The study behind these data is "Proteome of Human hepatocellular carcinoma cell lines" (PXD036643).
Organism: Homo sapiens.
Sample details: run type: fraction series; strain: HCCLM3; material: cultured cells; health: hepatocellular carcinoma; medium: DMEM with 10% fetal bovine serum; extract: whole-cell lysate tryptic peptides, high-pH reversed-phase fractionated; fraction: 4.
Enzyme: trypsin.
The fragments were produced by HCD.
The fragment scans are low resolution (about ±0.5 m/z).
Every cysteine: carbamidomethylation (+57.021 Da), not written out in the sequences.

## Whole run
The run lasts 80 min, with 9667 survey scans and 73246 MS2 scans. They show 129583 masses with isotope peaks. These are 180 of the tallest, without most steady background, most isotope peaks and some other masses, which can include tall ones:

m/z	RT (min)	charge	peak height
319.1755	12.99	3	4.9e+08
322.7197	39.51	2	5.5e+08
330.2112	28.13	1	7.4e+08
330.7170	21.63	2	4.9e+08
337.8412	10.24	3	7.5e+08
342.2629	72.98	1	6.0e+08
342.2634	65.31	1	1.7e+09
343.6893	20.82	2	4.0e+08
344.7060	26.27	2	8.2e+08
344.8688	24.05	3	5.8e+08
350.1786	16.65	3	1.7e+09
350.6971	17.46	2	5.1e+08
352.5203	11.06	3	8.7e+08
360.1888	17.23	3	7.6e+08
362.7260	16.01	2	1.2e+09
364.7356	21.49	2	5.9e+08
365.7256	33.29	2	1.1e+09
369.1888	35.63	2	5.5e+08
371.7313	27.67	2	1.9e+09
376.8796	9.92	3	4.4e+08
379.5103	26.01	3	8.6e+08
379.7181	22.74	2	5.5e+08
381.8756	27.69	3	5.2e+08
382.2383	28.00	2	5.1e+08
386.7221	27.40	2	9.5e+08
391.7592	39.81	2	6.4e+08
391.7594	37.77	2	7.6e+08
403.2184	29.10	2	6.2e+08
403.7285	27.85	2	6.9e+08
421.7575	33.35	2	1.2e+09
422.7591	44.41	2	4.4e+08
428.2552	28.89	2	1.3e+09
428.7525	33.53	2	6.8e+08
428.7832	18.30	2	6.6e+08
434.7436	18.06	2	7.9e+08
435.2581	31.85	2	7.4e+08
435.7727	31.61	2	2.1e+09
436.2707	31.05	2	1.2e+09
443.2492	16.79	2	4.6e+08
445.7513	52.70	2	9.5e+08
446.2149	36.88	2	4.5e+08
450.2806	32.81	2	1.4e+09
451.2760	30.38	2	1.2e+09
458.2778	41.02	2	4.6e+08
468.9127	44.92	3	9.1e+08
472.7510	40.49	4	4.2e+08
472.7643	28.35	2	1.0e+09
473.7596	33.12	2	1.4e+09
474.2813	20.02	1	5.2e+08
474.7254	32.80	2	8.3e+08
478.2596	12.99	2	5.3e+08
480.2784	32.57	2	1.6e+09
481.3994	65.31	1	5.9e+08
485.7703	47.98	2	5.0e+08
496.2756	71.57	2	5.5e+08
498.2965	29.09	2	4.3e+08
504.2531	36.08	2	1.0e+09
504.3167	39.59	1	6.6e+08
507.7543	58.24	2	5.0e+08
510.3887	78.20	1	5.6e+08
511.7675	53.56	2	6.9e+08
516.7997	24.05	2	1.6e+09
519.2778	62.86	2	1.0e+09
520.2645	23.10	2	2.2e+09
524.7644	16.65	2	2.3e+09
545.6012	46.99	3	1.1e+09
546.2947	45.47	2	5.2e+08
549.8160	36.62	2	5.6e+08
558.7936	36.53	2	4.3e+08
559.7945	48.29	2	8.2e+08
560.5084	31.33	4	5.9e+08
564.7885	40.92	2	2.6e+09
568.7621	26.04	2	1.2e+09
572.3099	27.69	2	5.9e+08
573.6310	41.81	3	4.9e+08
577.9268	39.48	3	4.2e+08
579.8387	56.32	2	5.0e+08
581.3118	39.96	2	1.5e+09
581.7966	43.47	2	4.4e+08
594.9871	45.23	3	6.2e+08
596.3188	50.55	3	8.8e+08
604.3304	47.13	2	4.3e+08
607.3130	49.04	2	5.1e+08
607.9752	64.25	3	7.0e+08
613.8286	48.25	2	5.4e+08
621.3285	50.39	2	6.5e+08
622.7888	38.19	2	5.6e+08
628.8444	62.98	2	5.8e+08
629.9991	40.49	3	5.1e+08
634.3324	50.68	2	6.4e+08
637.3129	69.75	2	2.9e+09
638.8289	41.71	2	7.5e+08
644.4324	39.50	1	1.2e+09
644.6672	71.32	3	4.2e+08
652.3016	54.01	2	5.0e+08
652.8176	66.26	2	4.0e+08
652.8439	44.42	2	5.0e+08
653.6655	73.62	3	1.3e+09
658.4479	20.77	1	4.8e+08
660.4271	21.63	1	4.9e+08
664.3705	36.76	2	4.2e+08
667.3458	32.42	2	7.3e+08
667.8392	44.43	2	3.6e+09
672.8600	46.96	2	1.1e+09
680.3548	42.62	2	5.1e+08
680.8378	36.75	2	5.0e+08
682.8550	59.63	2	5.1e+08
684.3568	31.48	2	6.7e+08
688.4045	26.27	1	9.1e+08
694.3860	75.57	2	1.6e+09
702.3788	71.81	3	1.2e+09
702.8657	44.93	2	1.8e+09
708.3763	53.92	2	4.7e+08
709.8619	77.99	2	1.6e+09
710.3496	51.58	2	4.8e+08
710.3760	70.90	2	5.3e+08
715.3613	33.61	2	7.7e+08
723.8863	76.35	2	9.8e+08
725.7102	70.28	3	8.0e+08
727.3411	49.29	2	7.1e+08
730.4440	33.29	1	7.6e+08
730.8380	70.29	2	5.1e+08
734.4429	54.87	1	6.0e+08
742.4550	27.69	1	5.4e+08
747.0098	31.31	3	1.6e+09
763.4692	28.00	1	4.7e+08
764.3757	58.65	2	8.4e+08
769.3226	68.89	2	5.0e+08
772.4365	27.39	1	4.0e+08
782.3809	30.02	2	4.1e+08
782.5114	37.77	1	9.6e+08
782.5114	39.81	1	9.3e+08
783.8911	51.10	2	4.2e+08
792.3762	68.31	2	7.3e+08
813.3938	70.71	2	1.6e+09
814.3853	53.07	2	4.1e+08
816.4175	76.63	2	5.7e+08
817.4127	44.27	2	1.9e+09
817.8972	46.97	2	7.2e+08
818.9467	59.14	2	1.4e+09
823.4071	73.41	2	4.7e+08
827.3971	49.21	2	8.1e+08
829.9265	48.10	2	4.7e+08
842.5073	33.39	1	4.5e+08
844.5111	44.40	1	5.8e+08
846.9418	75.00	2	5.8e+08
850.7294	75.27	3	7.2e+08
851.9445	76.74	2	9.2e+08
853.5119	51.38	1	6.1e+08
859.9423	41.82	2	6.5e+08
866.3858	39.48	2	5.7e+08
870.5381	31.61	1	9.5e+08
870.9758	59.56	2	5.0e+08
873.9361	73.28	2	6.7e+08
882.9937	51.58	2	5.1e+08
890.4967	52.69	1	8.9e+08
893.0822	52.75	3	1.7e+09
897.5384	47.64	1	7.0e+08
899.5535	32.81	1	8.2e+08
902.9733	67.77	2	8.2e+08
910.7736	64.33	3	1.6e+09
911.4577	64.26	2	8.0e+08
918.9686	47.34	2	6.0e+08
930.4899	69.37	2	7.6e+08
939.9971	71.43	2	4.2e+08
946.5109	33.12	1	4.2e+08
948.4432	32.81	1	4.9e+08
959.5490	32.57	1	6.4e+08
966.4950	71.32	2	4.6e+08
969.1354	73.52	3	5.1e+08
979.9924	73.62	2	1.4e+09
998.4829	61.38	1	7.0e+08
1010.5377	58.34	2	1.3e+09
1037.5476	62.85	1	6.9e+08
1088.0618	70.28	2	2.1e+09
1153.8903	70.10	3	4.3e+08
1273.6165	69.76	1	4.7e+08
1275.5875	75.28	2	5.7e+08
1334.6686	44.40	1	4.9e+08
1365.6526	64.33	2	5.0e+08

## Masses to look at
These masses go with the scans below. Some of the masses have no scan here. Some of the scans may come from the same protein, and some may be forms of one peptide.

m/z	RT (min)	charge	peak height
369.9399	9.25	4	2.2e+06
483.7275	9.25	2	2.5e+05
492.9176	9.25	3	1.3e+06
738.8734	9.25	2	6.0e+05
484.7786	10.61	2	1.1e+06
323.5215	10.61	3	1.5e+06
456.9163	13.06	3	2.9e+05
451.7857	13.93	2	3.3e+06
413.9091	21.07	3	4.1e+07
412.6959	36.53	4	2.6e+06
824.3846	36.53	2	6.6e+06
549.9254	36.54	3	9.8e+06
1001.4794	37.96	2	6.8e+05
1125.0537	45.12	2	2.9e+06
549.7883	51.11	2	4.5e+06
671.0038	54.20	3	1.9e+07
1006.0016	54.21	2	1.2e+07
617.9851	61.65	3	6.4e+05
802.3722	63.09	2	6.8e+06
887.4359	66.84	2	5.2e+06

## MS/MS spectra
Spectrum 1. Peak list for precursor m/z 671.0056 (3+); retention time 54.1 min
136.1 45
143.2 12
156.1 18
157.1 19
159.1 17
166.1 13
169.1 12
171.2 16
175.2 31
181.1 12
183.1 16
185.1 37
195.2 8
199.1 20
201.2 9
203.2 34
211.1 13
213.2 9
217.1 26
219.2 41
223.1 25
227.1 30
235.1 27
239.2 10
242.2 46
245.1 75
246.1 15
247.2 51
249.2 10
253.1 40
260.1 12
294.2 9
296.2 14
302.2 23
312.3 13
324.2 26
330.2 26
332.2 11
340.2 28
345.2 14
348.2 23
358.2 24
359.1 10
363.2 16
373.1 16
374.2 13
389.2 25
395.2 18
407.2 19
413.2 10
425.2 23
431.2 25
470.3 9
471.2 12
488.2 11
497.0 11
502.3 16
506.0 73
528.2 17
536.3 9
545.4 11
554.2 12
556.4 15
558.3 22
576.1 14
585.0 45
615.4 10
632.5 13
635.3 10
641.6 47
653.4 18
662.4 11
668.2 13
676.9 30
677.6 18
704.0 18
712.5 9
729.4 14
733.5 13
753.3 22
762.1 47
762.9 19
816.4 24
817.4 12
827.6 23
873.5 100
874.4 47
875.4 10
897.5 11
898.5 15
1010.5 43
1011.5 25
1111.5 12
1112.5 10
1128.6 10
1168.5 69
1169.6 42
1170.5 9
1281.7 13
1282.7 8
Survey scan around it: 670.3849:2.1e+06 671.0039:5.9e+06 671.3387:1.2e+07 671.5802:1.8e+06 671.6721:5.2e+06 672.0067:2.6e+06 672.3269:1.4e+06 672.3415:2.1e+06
Top hit: EDLMGLAIGTHGSNIQQAR
Confidence: 0.99
From: RNA-binding protein FXR1 (FXR1, P51114)
Interpreted peaks: 175.2 = y1, 374.2 = y3, 502.3 = y4, 615.4 = y5, 729.4 = y6, 816.4 = y7, 873.5 = y8, 1010.5 = y9, 506.0 = y9^2, 1111.5 = y10, 556.4 = y10^2, 1168.5 = y11, 585.0 = y11^2, 1281.7 = y12, 641.6 = y12^2, 676.9 = y13^2, 733.5 = y14^2, 762.1 = y15^2, 827.6 = y16^2, 245.1 = b2, 358.2 = b3, 157.1 = y1-H2O, 227.1 = b2-H2O, 340.2 = b3-H2O, 471.2 = b4-H2O, 217.1 = a2, 817.4 = y7+i, 874.4 = y8+i, 1011.5 = y9+i, 1112.5 = y10+i, 1169.6 = y11+i

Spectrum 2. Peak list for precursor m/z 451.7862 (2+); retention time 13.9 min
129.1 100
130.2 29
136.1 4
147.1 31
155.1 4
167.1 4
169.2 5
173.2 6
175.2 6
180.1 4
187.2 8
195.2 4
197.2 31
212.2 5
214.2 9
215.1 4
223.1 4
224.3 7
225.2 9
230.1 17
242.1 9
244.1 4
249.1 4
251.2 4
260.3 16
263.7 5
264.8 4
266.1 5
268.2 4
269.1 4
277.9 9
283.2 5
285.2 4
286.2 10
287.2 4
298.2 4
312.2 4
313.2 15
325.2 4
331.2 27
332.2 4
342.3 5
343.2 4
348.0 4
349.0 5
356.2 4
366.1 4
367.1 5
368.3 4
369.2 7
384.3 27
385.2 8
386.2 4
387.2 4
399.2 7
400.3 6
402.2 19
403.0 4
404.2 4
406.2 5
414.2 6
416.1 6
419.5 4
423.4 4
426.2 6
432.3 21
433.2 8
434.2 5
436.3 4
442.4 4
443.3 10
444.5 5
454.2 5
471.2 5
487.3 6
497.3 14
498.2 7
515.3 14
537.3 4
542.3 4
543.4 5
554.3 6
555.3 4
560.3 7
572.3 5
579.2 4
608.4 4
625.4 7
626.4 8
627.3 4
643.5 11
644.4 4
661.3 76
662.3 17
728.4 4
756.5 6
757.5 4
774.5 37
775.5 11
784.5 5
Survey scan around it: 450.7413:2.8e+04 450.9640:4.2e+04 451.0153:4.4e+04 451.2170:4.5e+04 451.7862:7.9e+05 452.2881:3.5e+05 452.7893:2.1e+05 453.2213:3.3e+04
Top hit: KITQTALK
Confidence: 0.99
From: Lysophosphatidylcholine acyltransferase 2 (LPCAT2, Q7L5N7)
Interpreted peaks: 147.1 = y1, 260.3 = y2, 331.2 = y3, 432.3 = y4, 661.3 = y6, 774.5 = y7, 242.1 = b2, 471.2 = b4, 572.3 = b5, 129.1 = y1-H2O, 313.2 = y3-H2O, 542.3 = y5-H2O, 225.2 = b2-NH3, 325.2 = b3-H2O, 454.2 = b4-NH3, 625.4 = b6-H2O, 214.2 = a2, 433.2 = y4+i, 662.3 = y6+i, 775.5 = y7+i

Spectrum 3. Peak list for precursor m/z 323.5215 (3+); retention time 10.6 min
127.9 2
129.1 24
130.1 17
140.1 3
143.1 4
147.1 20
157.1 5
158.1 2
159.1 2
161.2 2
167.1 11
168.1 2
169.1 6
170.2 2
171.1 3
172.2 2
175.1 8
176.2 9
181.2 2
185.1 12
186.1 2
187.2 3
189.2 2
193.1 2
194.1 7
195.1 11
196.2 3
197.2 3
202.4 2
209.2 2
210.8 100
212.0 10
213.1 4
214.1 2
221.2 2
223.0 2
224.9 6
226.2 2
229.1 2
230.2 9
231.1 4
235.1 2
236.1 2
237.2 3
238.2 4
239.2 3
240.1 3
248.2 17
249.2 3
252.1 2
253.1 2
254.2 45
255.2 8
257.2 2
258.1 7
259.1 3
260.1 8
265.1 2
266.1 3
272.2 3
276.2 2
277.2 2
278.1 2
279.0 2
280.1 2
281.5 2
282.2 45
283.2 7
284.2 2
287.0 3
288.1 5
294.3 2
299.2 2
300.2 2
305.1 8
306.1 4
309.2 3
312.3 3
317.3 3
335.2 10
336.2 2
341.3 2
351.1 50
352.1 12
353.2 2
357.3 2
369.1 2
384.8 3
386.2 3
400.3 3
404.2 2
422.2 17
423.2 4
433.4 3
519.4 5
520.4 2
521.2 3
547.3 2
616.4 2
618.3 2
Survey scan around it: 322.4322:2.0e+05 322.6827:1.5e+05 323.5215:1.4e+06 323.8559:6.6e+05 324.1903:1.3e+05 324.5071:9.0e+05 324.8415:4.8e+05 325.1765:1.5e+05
Top hit: PRPPVSSTK
Confidence: 0.99
From: Nuclear cap-binding protein subunit 3 (NCBP3, Q53F19)
Interpreted peaks: 147.1 = y1, 248.2 = y2, 335.2 = y3, 422.2 = y4, 212.0 = y4^2, 521.2 = y5, 618.3 = y6, 254.2 = b2, 351.1 = b3, 176.2 = b3^2, 547.3 = b5, 129.1 = y1-H2O, 230.2 = y2-H2O, 352.1 = b3+i, 423.2 = y4+i

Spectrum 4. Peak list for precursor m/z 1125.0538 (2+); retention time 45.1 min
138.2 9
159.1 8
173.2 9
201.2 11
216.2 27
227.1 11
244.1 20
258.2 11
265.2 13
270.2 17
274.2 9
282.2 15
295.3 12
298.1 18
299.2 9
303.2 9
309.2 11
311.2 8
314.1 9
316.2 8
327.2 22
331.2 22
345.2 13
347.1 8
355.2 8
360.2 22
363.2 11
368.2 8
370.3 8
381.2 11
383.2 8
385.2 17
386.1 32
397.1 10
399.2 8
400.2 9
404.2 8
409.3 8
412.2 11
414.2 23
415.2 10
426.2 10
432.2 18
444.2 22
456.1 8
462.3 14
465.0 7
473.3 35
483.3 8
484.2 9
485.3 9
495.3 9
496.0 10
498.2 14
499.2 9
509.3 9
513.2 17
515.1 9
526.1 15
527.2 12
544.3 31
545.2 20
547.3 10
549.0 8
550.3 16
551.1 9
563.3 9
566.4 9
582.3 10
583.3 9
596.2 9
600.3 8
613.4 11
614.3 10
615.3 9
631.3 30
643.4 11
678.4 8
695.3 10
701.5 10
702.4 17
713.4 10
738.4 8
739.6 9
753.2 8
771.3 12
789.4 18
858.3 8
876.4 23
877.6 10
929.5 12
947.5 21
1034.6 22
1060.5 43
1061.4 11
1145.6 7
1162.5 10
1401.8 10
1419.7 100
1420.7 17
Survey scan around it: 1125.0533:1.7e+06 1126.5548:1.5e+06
Top hit: LSQDTVSVPCQSASSASALGGVK
Confidence: 0.99
From: Cathepsin D (CTSD, P07339)
Interpreted peaks: 303.2 = y3, 360.2 = y4, 473.3 = y5, 544.3 = y6, 631.3 = y7, 702.4 = y8, 789.4 = y9, 876.4 = y10, 947.5 = y11, 1034.6 = y12, 1162.5 = y13, 1419.7 = y15, 201.2 = b2, 444.2 = b4, 545.2 = b5, 613.4 = y7-H2O, 929.5 = y11-H2O, 1145.6 = y13-NH3, 311.2 = b3-H2O, 426.2 = b4-H2O, 173.2 = a2, 877.6 = y10+i, 1420.7 = y15+i

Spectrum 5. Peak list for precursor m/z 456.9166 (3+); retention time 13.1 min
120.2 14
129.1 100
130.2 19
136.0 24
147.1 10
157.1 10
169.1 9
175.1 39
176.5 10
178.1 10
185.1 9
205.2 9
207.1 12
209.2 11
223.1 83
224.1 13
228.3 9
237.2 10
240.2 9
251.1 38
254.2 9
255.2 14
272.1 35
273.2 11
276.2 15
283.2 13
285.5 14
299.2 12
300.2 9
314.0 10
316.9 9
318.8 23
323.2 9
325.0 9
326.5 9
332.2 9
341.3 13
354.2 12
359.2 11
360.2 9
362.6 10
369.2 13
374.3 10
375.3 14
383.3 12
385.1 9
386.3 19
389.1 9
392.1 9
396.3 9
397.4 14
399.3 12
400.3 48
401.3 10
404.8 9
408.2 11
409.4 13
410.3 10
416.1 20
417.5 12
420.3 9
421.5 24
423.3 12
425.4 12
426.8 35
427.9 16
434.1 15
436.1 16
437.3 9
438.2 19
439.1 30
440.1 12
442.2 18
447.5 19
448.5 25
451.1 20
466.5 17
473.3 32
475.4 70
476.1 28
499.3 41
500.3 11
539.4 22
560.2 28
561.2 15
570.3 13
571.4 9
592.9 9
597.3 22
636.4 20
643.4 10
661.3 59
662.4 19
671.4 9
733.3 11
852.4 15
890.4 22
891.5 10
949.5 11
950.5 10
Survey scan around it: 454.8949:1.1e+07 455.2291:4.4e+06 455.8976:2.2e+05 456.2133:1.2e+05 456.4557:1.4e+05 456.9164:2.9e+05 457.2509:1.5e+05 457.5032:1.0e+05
Top hit: GSFKPSEHVKPR
Confidence: 0.99
From: Interleukin-4 receptor subunit alpha (IL4R, P24394)
Interpreted peaks: 175.1 = y1, 272.1 = y2, 400.3 = y3, 499.3 = y4, 636.4 = y5, 852.4 = y7, 426.8 = y7^2, 949.5 = y8, 475.4 = y8^2, 539.4 = y9^2, 733.3 = b7, 254.2 = y2-H2O, 255.2 = y2-NH3, 383.3 = y6^2 or y3-NH3, 401.3 = y3+i

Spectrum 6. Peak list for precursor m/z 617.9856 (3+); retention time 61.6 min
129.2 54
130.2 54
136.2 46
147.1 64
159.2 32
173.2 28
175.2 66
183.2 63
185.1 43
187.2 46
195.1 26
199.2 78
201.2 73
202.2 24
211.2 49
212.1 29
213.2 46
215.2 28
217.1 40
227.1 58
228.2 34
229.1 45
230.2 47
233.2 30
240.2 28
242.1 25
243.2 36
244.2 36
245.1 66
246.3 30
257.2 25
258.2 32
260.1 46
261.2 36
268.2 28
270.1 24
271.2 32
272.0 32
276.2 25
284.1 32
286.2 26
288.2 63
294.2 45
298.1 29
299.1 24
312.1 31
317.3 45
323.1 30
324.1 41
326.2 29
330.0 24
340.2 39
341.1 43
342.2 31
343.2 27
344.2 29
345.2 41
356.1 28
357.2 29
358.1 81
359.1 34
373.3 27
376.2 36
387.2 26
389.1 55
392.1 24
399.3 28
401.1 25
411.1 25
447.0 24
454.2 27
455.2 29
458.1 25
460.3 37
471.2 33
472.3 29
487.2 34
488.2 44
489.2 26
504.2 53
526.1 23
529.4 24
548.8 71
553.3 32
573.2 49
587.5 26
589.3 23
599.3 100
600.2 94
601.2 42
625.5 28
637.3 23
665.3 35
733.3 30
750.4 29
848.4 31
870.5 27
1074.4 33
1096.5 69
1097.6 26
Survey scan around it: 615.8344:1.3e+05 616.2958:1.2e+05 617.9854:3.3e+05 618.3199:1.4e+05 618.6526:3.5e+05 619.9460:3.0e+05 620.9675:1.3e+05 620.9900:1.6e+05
Top hit: unknown

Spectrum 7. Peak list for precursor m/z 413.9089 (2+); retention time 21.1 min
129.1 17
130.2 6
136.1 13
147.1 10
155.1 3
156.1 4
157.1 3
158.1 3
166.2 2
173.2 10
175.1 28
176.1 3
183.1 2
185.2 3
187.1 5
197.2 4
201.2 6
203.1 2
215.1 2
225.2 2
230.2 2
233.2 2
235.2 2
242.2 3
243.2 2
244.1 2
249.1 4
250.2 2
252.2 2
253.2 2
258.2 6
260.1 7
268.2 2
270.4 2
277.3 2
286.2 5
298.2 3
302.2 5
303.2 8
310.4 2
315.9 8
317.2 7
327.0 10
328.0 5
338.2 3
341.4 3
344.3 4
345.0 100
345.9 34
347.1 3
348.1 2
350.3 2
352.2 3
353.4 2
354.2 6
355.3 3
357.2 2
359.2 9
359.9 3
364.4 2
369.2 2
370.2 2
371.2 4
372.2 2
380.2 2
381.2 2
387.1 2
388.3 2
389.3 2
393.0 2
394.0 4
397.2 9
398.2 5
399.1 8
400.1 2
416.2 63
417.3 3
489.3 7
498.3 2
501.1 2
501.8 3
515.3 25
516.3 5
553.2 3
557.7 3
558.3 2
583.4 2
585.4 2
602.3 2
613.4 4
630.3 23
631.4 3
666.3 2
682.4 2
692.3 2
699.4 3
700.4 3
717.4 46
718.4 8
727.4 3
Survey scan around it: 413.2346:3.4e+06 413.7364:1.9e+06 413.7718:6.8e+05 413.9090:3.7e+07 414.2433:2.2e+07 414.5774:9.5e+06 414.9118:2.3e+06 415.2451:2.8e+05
Top hit: no confident match

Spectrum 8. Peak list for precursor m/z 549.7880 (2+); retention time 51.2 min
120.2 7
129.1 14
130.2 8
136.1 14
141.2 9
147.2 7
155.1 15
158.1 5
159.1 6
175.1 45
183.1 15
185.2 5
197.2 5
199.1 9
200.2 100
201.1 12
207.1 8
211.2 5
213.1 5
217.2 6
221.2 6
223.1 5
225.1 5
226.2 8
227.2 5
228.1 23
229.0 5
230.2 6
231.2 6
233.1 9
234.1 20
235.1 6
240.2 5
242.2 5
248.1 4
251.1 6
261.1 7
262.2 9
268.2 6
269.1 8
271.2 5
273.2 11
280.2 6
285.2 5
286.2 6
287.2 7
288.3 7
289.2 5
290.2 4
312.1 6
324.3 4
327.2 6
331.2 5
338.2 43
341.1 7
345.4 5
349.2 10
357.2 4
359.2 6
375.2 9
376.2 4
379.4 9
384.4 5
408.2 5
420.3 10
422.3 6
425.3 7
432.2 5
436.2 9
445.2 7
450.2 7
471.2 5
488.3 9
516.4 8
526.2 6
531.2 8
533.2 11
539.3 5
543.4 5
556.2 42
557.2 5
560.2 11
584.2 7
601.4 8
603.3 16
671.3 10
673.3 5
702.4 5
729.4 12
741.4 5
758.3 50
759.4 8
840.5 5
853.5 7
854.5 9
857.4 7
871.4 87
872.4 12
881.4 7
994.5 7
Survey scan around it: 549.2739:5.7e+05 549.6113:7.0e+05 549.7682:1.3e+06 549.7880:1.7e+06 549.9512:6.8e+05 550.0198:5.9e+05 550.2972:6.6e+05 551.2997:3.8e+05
Top hit: NILSDMHLR
Confidence: 0.99
From: RNA-binding protein FXR1 (FXR1, P51114)
Interpreted peaks: 175.1 = y1, 288.3 = y2, 425.3 = y3, 556.2 = y4, 671.3 = y5, 758.3 = y6, 871.4 = y7, 436.2 = y7^2, 228.1 = b2, 341.1 = b3, 158.1 = y1-NH3, 408.2 = y3-NH3, 539.3 = y4-NH3, 853.5 = y7-H2O, 211.2 = b2-NH3, 526.2 = b5-NH3, 200.2 = a2, 557.2 = y4+i, 759.4 = y6+i, 872.4 = y7+i

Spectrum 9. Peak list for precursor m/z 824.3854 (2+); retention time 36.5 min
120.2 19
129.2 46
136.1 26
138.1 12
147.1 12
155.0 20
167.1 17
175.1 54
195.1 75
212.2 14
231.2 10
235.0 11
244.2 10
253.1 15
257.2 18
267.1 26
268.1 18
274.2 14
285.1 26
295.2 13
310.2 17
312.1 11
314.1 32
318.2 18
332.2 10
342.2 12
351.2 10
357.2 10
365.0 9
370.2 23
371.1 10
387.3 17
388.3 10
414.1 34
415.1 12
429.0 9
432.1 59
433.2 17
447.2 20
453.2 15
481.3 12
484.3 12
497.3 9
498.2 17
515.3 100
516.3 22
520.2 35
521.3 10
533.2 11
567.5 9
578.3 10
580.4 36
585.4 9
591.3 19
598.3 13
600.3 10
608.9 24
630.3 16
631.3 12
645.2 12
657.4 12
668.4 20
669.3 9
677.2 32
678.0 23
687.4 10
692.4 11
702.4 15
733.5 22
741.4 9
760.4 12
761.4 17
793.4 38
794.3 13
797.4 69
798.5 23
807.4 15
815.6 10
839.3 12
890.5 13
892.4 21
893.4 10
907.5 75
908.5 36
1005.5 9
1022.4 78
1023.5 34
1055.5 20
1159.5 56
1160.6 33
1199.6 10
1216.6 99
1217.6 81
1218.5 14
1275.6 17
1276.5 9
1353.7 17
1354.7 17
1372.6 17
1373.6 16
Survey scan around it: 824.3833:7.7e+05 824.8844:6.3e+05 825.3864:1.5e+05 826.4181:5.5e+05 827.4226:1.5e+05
Top hit: FFHGHDNYDQLVR
Confidence: 0.99
From: Casein kinase II subunit alpha (CSNK2A1, P68400)
Interpreted peaks: 175.1 = y1, 274.2 = y2, 387.3 = y3, 515.3 = y4, 630.3 = y5, 793.4 = y6, 907.5 = y7, 1022.4 = y8, 1159.5 = y9, 580.4 = y9^2, 1216.6 = y10, 608.9 = y10^2, 1353.7 = y11, 677.2 = y11^2, 295.2 = b2, 432.1 = b3, 741.4 = b6, 370.2 = y3-NH3, 497.3 = y4-H2O, 1005.5 = y8-NH3, 1199.6 = y10-NH3, 414.1 = b3-H2O, 267.1 = a2, 598.3 = a5, 815.6 = precursor-H2O^2, 136.1 = immonium Y, 415.1 = b3-H2O+i, 433.2 = b3+i, 516.3 = y4+i, 794.3 = y6+i, 908.5 = y7+i, 1023.5 = y8+i, 1160.6 = y9+i, 1217.6 = y10+i, 1354.7 = y11+i

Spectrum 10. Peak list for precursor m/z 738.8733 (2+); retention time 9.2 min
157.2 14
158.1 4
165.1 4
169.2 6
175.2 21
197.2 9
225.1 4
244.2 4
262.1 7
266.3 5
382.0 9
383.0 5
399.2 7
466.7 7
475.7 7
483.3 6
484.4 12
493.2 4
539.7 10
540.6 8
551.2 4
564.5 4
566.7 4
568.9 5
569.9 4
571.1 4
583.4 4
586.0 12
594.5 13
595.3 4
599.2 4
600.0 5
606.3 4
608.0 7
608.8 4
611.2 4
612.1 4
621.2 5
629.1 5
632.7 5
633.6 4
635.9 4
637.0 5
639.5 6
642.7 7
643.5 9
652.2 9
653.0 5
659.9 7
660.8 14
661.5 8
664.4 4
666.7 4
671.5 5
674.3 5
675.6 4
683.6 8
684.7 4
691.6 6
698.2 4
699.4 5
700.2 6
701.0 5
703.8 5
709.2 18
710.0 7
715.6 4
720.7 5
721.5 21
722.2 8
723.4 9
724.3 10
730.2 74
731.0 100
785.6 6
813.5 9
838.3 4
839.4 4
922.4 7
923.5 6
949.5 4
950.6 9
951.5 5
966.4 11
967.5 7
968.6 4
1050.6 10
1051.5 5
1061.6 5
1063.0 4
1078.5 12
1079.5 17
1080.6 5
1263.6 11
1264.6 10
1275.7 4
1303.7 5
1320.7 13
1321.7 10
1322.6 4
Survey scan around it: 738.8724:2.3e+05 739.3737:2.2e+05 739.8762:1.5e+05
Top hit: RGPSLGASSHQHSR
Confidence: 0.99
From: Histone H3-like centromeric protein A (CENPA, P49450)
Interpreted peaks: 175.2 = y1, 262.1 = y2, 399.2 = y3, 664.4 = y5, 838.3 = y7, 966.4 = y9, 1079.5 = y10, 1263.6 = y12, 1320.7 = y13, 660.8 = y13^2, 813.5 = b9, 950.6 = b10, 1078.5 = b11, 157.2 = y1-H2O, 244.2 = y2-H2O, 949.5 = y9-NH3, 1303.7 = y13-NH3, 197.2 = b2-NH3, 493.2 = b5-H2O, 483.3 = a5, 1050.6 = a11, 730.2 = precursor-H2O^2, 951.5 = b10+i, 967.5 = y9+i, 1080.6 = y10+i, 1264.6 = y12+i, 1321.7 = y13+i

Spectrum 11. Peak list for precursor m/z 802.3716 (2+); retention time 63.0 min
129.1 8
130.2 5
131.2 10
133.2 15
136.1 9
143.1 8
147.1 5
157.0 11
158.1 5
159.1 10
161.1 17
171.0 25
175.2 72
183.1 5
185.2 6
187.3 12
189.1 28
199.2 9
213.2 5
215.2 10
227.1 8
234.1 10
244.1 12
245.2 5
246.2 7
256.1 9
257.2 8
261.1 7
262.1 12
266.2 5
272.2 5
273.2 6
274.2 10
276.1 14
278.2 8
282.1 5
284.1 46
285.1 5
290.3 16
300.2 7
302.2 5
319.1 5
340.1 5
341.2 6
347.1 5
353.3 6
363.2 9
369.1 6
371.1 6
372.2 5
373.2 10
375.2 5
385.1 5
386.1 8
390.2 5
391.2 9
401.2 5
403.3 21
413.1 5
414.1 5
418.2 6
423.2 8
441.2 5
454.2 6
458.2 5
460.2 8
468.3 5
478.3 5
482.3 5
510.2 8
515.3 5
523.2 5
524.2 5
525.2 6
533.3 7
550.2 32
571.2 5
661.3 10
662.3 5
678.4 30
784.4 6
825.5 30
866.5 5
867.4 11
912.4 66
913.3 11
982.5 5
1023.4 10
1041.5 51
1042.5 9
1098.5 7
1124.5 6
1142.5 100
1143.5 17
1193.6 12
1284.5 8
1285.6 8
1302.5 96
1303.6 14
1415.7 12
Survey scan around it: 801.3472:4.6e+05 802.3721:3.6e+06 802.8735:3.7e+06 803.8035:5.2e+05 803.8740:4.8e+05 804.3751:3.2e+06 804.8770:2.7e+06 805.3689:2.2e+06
Top hit: STICTESFQFLDR
Confidence: 0.99
From: General transcription factor 3C polypeptide 1 (GTF3C1, Q12789)
Interpreted peaks: 175.2 = y1, 290.3 = y2, 403.3 = y3, 550.2 = y4, 678.4 = y5, 825.5 = y6, 912.4 = y7, 1041.5 = y8, 1142.5 = y9, 1302.5 = y10, 1415.7 = y11, 189.1 = b2, 302.2 = b3, 157.0 = y1-H2O, 272.2 = y2-H2O, 273.2 = y2-NH3, 386.1 = y3-NH3, 533.3 = y4-NH3, 661.3 = y5-NH3, 1023.4 = y8-H2O, 1124.5 = y9-H2O, 1284.5 = y10-H2O, 1285.6 = y10-NH3, 171.0 = b2-H2O, 284.1 = b3-H2O, 161.1 = a2, 274.2 = a3, 662.3 = y5-NH3+i, 913.3 = y7+i, 1042.5 = y8+i, 1143.5 = y9+i, 1303.6 = y10+i

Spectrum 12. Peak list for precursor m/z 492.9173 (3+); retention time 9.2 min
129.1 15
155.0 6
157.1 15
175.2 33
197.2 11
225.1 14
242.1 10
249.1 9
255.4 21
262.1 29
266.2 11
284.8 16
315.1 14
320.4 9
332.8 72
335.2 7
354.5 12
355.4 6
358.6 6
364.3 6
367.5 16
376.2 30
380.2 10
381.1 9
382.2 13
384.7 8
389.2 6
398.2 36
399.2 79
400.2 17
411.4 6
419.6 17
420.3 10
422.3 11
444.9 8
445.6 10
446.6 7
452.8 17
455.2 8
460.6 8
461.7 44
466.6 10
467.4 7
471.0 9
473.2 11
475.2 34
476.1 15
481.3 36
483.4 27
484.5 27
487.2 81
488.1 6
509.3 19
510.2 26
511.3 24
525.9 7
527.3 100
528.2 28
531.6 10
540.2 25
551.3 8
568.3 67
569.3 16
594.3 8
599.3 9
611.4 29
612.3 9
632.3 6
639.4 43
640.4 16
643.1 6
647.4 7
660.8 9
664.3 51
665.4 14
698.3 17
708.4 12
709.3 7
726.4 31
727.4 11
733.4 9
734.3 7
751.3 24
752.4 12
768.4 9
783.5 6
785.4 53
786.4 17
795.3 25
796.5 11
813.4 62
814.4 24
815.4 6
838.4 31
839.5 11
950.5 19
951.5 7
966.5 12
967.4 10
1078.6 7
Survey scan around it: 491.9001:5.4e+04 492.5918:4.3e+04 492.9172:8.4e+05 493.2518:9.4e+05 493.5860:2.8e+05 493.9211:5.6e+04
The same neutral mass as scan 10, at another charge and at about the same time. Recurring here: scan 10's b11, y1, y2, y3, y5, y7, y9 and y13^2.
Top hit: RGPSLGASSHQHSR
Confidence: 0.99
From: Histone H3-like centromeric protein A (CENPA, P49450)
Interpreted peaks: 175.2 = y1, 262.1 = y2, 399.2 = y3, 527.3 = y4, 664.3 = y5, 332.8 = y5^2, 751.3 = y6, 376.2 = y6^2, 838.4 = y7, 419.6 = y7^2, 455.2 = y8^2, 966.5 = y9, 632.3 = y12^2, 660.8 = y13^2, 398.2 = b4, 568.3 = b6, 284.8 = b6^2, 639.4 = b7, 320.4 = b7^2, 726.4 = b8, 813.4 = b9, 950.5 = b10, 1078.6 = b11, 157.1 = y1-H2O, 382.2 = y3-NH3, 509.3 = y4-H2O, 510.2 = y4-NH3, 647.4 = y5-NH3, 380.2 = b4-H2O, 551.3 = b6-NH3, 708.4 = b8-H2O, 599.3 = b12-H2O^2, 129.1 = a1, 540.2 = y10^2 or b11^2, 487.2 = precursor-H2O^3, 400.2 = y3+i, 528.2 = y4+i, 569.3 = b6+i, 640.4 = b7+i, 665.4 = y5+i, 727.4 = b8+i, 752.4 = y6+i, 814.4 = b9+i, 839.5 = y7+i, 951.5 = b10+i

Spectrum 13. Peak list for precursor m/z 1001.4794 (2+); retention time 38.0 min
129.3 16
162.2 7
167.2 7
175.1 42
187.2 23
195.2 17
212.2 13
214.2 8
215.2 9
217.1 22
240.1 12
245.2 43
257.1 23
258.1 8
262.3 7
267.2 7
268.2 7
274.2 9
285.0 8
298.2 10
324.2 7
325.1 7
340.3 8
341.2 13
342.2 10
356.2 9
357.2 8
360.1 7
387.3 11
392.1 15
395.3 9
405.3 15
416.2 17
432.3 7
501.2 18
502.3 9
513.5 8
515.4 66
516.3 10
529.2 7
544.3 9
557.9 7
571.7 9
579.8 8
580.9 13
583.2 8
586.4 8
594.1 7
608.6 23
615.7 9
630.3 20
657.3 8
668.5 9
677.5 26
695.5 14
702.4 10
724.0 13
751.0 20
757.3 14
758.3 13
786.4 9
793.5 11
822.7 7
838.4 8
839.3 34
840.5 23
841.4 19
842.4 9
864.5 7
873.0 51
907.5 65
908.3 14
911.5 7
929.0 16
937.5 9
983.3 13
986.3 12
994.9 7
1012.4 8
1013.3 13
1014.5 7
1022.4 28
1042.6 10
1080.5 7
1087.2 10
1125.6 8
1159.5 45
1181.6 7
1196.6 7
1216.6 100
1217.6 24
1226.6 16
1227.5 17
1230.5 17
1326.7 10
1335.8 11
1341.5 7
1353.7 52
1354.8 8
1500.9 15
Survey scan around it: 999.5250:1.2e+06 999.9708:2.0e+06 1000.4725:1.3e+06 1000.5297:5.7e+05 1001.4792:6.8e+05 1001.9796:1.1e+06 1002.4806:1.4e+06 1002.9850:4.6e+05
Compared with scan 9, this peptide measures about 354.19 Da heavier. The peaks in common include that scan's y5, y6, y7, y8, y9, y10, y11 and y11^2. Shifted by that mass: scan 9's b3 to 786.4 (b6 here).
Top hit: KEPFFHGHDNYDQLVR
Confidence: 0.99
From: Casein kinase II subunit alpha (CSNK2A1, P68400)
Interpreted peaks: 175.1 = y1, 274.2 = y2, 387.3 = y3, 515.4 = y4, 630.3 = y5, 793.5 = y6, 907.5 = y7, 1022.4 = y8, 1159.5 = y9, 1216.6 = y10, 1353.7 = y11, 677.5 = y11^2, 751.0 = y12^2, 873.0 = y14^2, 937.5 = y15^2, 786.4 = b6, 257.1 = y2-NH3, 240.1 = b2-H2O, 1181.6 = a10, 516.3 = y4+i, 908.3 = y7+i, 1217.6 = y10+i, 1354.8 = y11+i

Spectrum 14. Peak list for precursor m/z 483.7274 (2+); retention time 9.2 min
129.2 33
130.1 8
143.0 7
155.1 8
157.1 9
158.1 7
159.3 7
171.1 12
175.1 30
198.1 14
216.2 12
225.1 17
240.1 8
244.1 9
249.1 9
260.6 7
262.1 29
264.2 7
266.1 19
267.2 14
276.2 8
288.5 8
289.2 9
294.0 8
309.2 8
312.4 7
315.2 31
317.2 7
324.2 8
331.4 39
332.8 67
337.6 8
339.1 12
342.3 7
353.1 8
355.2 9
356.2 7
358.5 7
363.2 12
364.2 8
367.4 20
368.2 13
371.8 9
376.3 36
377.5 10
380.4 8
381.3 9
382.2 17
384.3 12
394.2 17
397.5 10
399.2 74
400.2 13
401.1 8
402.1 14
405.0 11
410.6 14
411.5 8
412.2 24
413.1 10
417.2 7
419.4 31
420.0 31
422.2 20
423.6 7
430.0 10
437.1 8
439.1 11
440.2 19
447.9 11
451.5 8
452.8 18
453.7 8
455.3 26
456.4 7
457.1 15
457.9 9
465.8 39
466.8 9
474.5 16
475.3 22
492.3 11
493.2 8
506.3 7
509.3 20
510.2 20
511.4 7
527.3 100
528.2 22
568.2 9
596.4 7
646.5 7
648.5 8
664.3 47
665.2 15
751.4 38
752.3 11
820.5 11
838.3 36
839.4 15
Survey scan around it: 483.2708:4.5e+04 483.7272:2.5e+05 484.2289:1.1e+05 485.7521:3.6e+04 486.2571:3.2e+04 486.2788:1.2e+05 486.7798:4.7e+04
Relative to scan 12, the neutral mass is about 510.29 Da lighter. The two peak together, so the shorter may have broken off the longer in the ion source. Recurring here: that scan's y4, y5, y5^2, y6, y6^2, y7, y7^2 and y8^2. Shifted by that mass: scan 12's b7 to 129.2 (b2 here), b8 to 216.2 (b3 here), b10 to 440.2 (b5 here), b11 to 568.2 (b6 here).
Top hit: GASSHQHSR
Confidence: 0.99
From: Histone H3-like centromeric protein A (CENPA, P49450)
Interpreted peaks: 175.1 = y1, 262.1 = y2, 399.2 = y3, 527.3 = y4, 264.2 = y4^2, 664.3 = y5, 332.8 = y5^2, 751.4 = y6, 376.3 = y6^2, 838.3 = y7, 420.0 = y7^2, 455.3 = y8^2, 129.2 = b2, 216.2 = b3, 440.2 = b5, 568.2 = b6, 157.1 = y1-H2O, 244.1 = y2-H2O, 382.2 = y3-NH3, 509.3 = y4-H2O, 198.1 = b3-H2O, 422.2 = b5-H2O, 400.2 = y3+i, 528.2 = y4+i, 665.2 = y5+i, 752.3 = y6+i, 839.4 = y7+i

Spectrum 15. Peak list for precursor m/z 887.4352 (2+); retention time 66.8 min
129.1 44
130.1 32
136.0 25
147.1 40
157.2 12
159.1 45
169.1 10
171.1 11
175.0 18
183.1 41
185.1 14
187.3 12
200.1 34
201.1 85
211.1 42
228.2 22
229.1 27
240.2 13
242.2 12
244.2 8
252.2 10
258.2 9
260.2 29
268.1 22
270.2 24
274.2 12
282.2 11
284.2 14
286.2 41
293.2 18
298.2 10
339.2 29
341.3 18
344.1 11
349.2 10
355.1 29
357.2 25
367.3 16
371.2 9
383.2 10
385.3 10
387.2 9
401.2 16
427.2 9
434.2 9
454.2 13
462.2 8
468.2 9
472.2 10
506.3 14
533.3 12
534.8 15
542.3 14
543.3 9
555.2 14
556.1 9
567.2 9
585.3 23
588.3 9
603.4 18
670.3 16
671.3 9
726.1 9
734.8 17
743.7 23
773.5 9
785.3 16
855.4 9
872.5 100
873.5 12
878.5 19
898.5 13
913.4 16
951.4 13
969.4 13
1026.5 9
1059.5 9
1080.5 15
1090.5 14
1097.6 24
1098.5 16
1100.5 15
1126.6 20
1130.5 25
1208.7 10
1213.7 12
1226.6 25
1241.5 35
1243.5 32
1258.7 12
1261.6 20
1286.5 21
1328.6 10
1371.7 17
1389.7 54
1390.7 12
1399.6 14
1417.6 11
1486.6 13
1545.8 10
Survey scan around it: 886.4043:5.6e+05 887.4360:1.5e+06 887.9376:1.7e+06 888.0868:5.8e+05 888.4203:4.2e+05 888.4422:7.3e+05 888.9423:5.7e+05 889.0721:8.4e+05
Top hit: EVGVYEALKDDSWLK and a sodium ion in place of a proton (+21.982 Da), position not fixed by the fragments
Confidence: 0.90
From: Malate dehydrogenase, cytoplasmic (MDH1, P40925)
Interpreted peaks: 147.1 = y1, 260.2 = y2, 533.3 = y4, 670.3 = y5, 785.3 = y6, 913.4 = y7, 1026.5 = y8, 1097.6 = y9, 1226.6 = y10, 1389.7 = y11, 1545.8 = y13, 773.5 = y13^2, 229.1 = b2, 286.2 = b3, 385.3 = b4, 1241.5 = b11, 1328.6 = b12, 129.1 = y1-H2O, 242.2 = y2-H2O, 1080.5 = y9-NH3, 1371.7 = y11-H2O, 211.1 = b2-H2O, 268.1 = b3-H2O, 367.3 = b4-H2O, 201.1 = a2, 258.2 = a3, 357.2 = a4, 878.5 = precursor-H2O^2, 136.0 = immonium Y, 159.1 = immonium W, 671.3 = y5+i, 1098.5 = y9+i, 1390.7 = y11+i

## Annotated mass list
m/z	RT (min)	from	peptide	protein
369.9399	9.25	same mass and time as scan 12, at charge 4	RGPSLGASSHQHSR	CENPA
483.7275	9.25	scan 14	GASSHQHSR	CENPA
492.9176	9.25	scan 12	RGPSLGASSHQHSR	CENPA
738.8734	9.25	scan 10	RGPSLGASSHQHSR	CENPA
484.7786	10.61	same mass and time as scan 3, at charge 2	PRPPVSSTK	NCBP3
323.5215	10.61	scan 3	PRPPVSSTK	NCBP3
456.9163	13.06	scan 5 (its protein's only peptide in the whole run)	GSFKPSEHVKPR	IL4R (rests on one peptide)
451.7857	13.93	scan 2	KITQTALK	LPCAT2
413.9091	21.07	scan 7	unknown	-
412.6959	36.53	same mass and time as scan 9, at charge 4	FFHGHDNYDQLVR	CSNK2A1
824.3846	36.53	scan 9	FFHGHDNYDQLVR	CSNK2A1
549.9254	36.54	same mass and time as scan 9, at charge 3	FFHGHDNYDQLVR	CSNK2A1
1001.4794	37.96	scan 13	KEPFFHGHDNYDQLVR	CSNK2A1
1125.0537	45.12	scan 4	LSQDTVSVPCQSASSASALGGVK	CTSD
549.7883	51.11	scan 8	NILSDMHLR	FXR1
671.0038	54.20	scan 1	EDLMGLAIGTHGSNIQQAR	FXR1
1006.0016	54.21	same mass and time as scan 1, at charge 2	EDLMGLAIGTHGSNIQQAR	FXR1
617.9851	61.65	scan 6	unknown	-
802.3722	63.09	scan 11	STICTESFQFLDR	GTF3C1
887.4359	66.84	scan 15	EVGVYEALKDDSWLK with a sodium ion in place of a proton (+21.982 Da) (unlocalised)	MDH1

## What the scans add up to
- Scans 1 and 8: 2 peptides of RNA-binding protein FXR1 (FXR1, P51114). These scans cover residues 182-190 and 227-245 of its 621 residues.
- Scans 9 and 13: 2 peptides of Casein kinase II subunit alpha (CSNK2A1, P68400). These scans cover residues 229-244 of its 391 residues.
- Scans 10, 12 and 14: 2 peptides of Histone H3-like centromeric protein A (CENPA, P49450). These scans cover residues 29-42 of its 140 residues.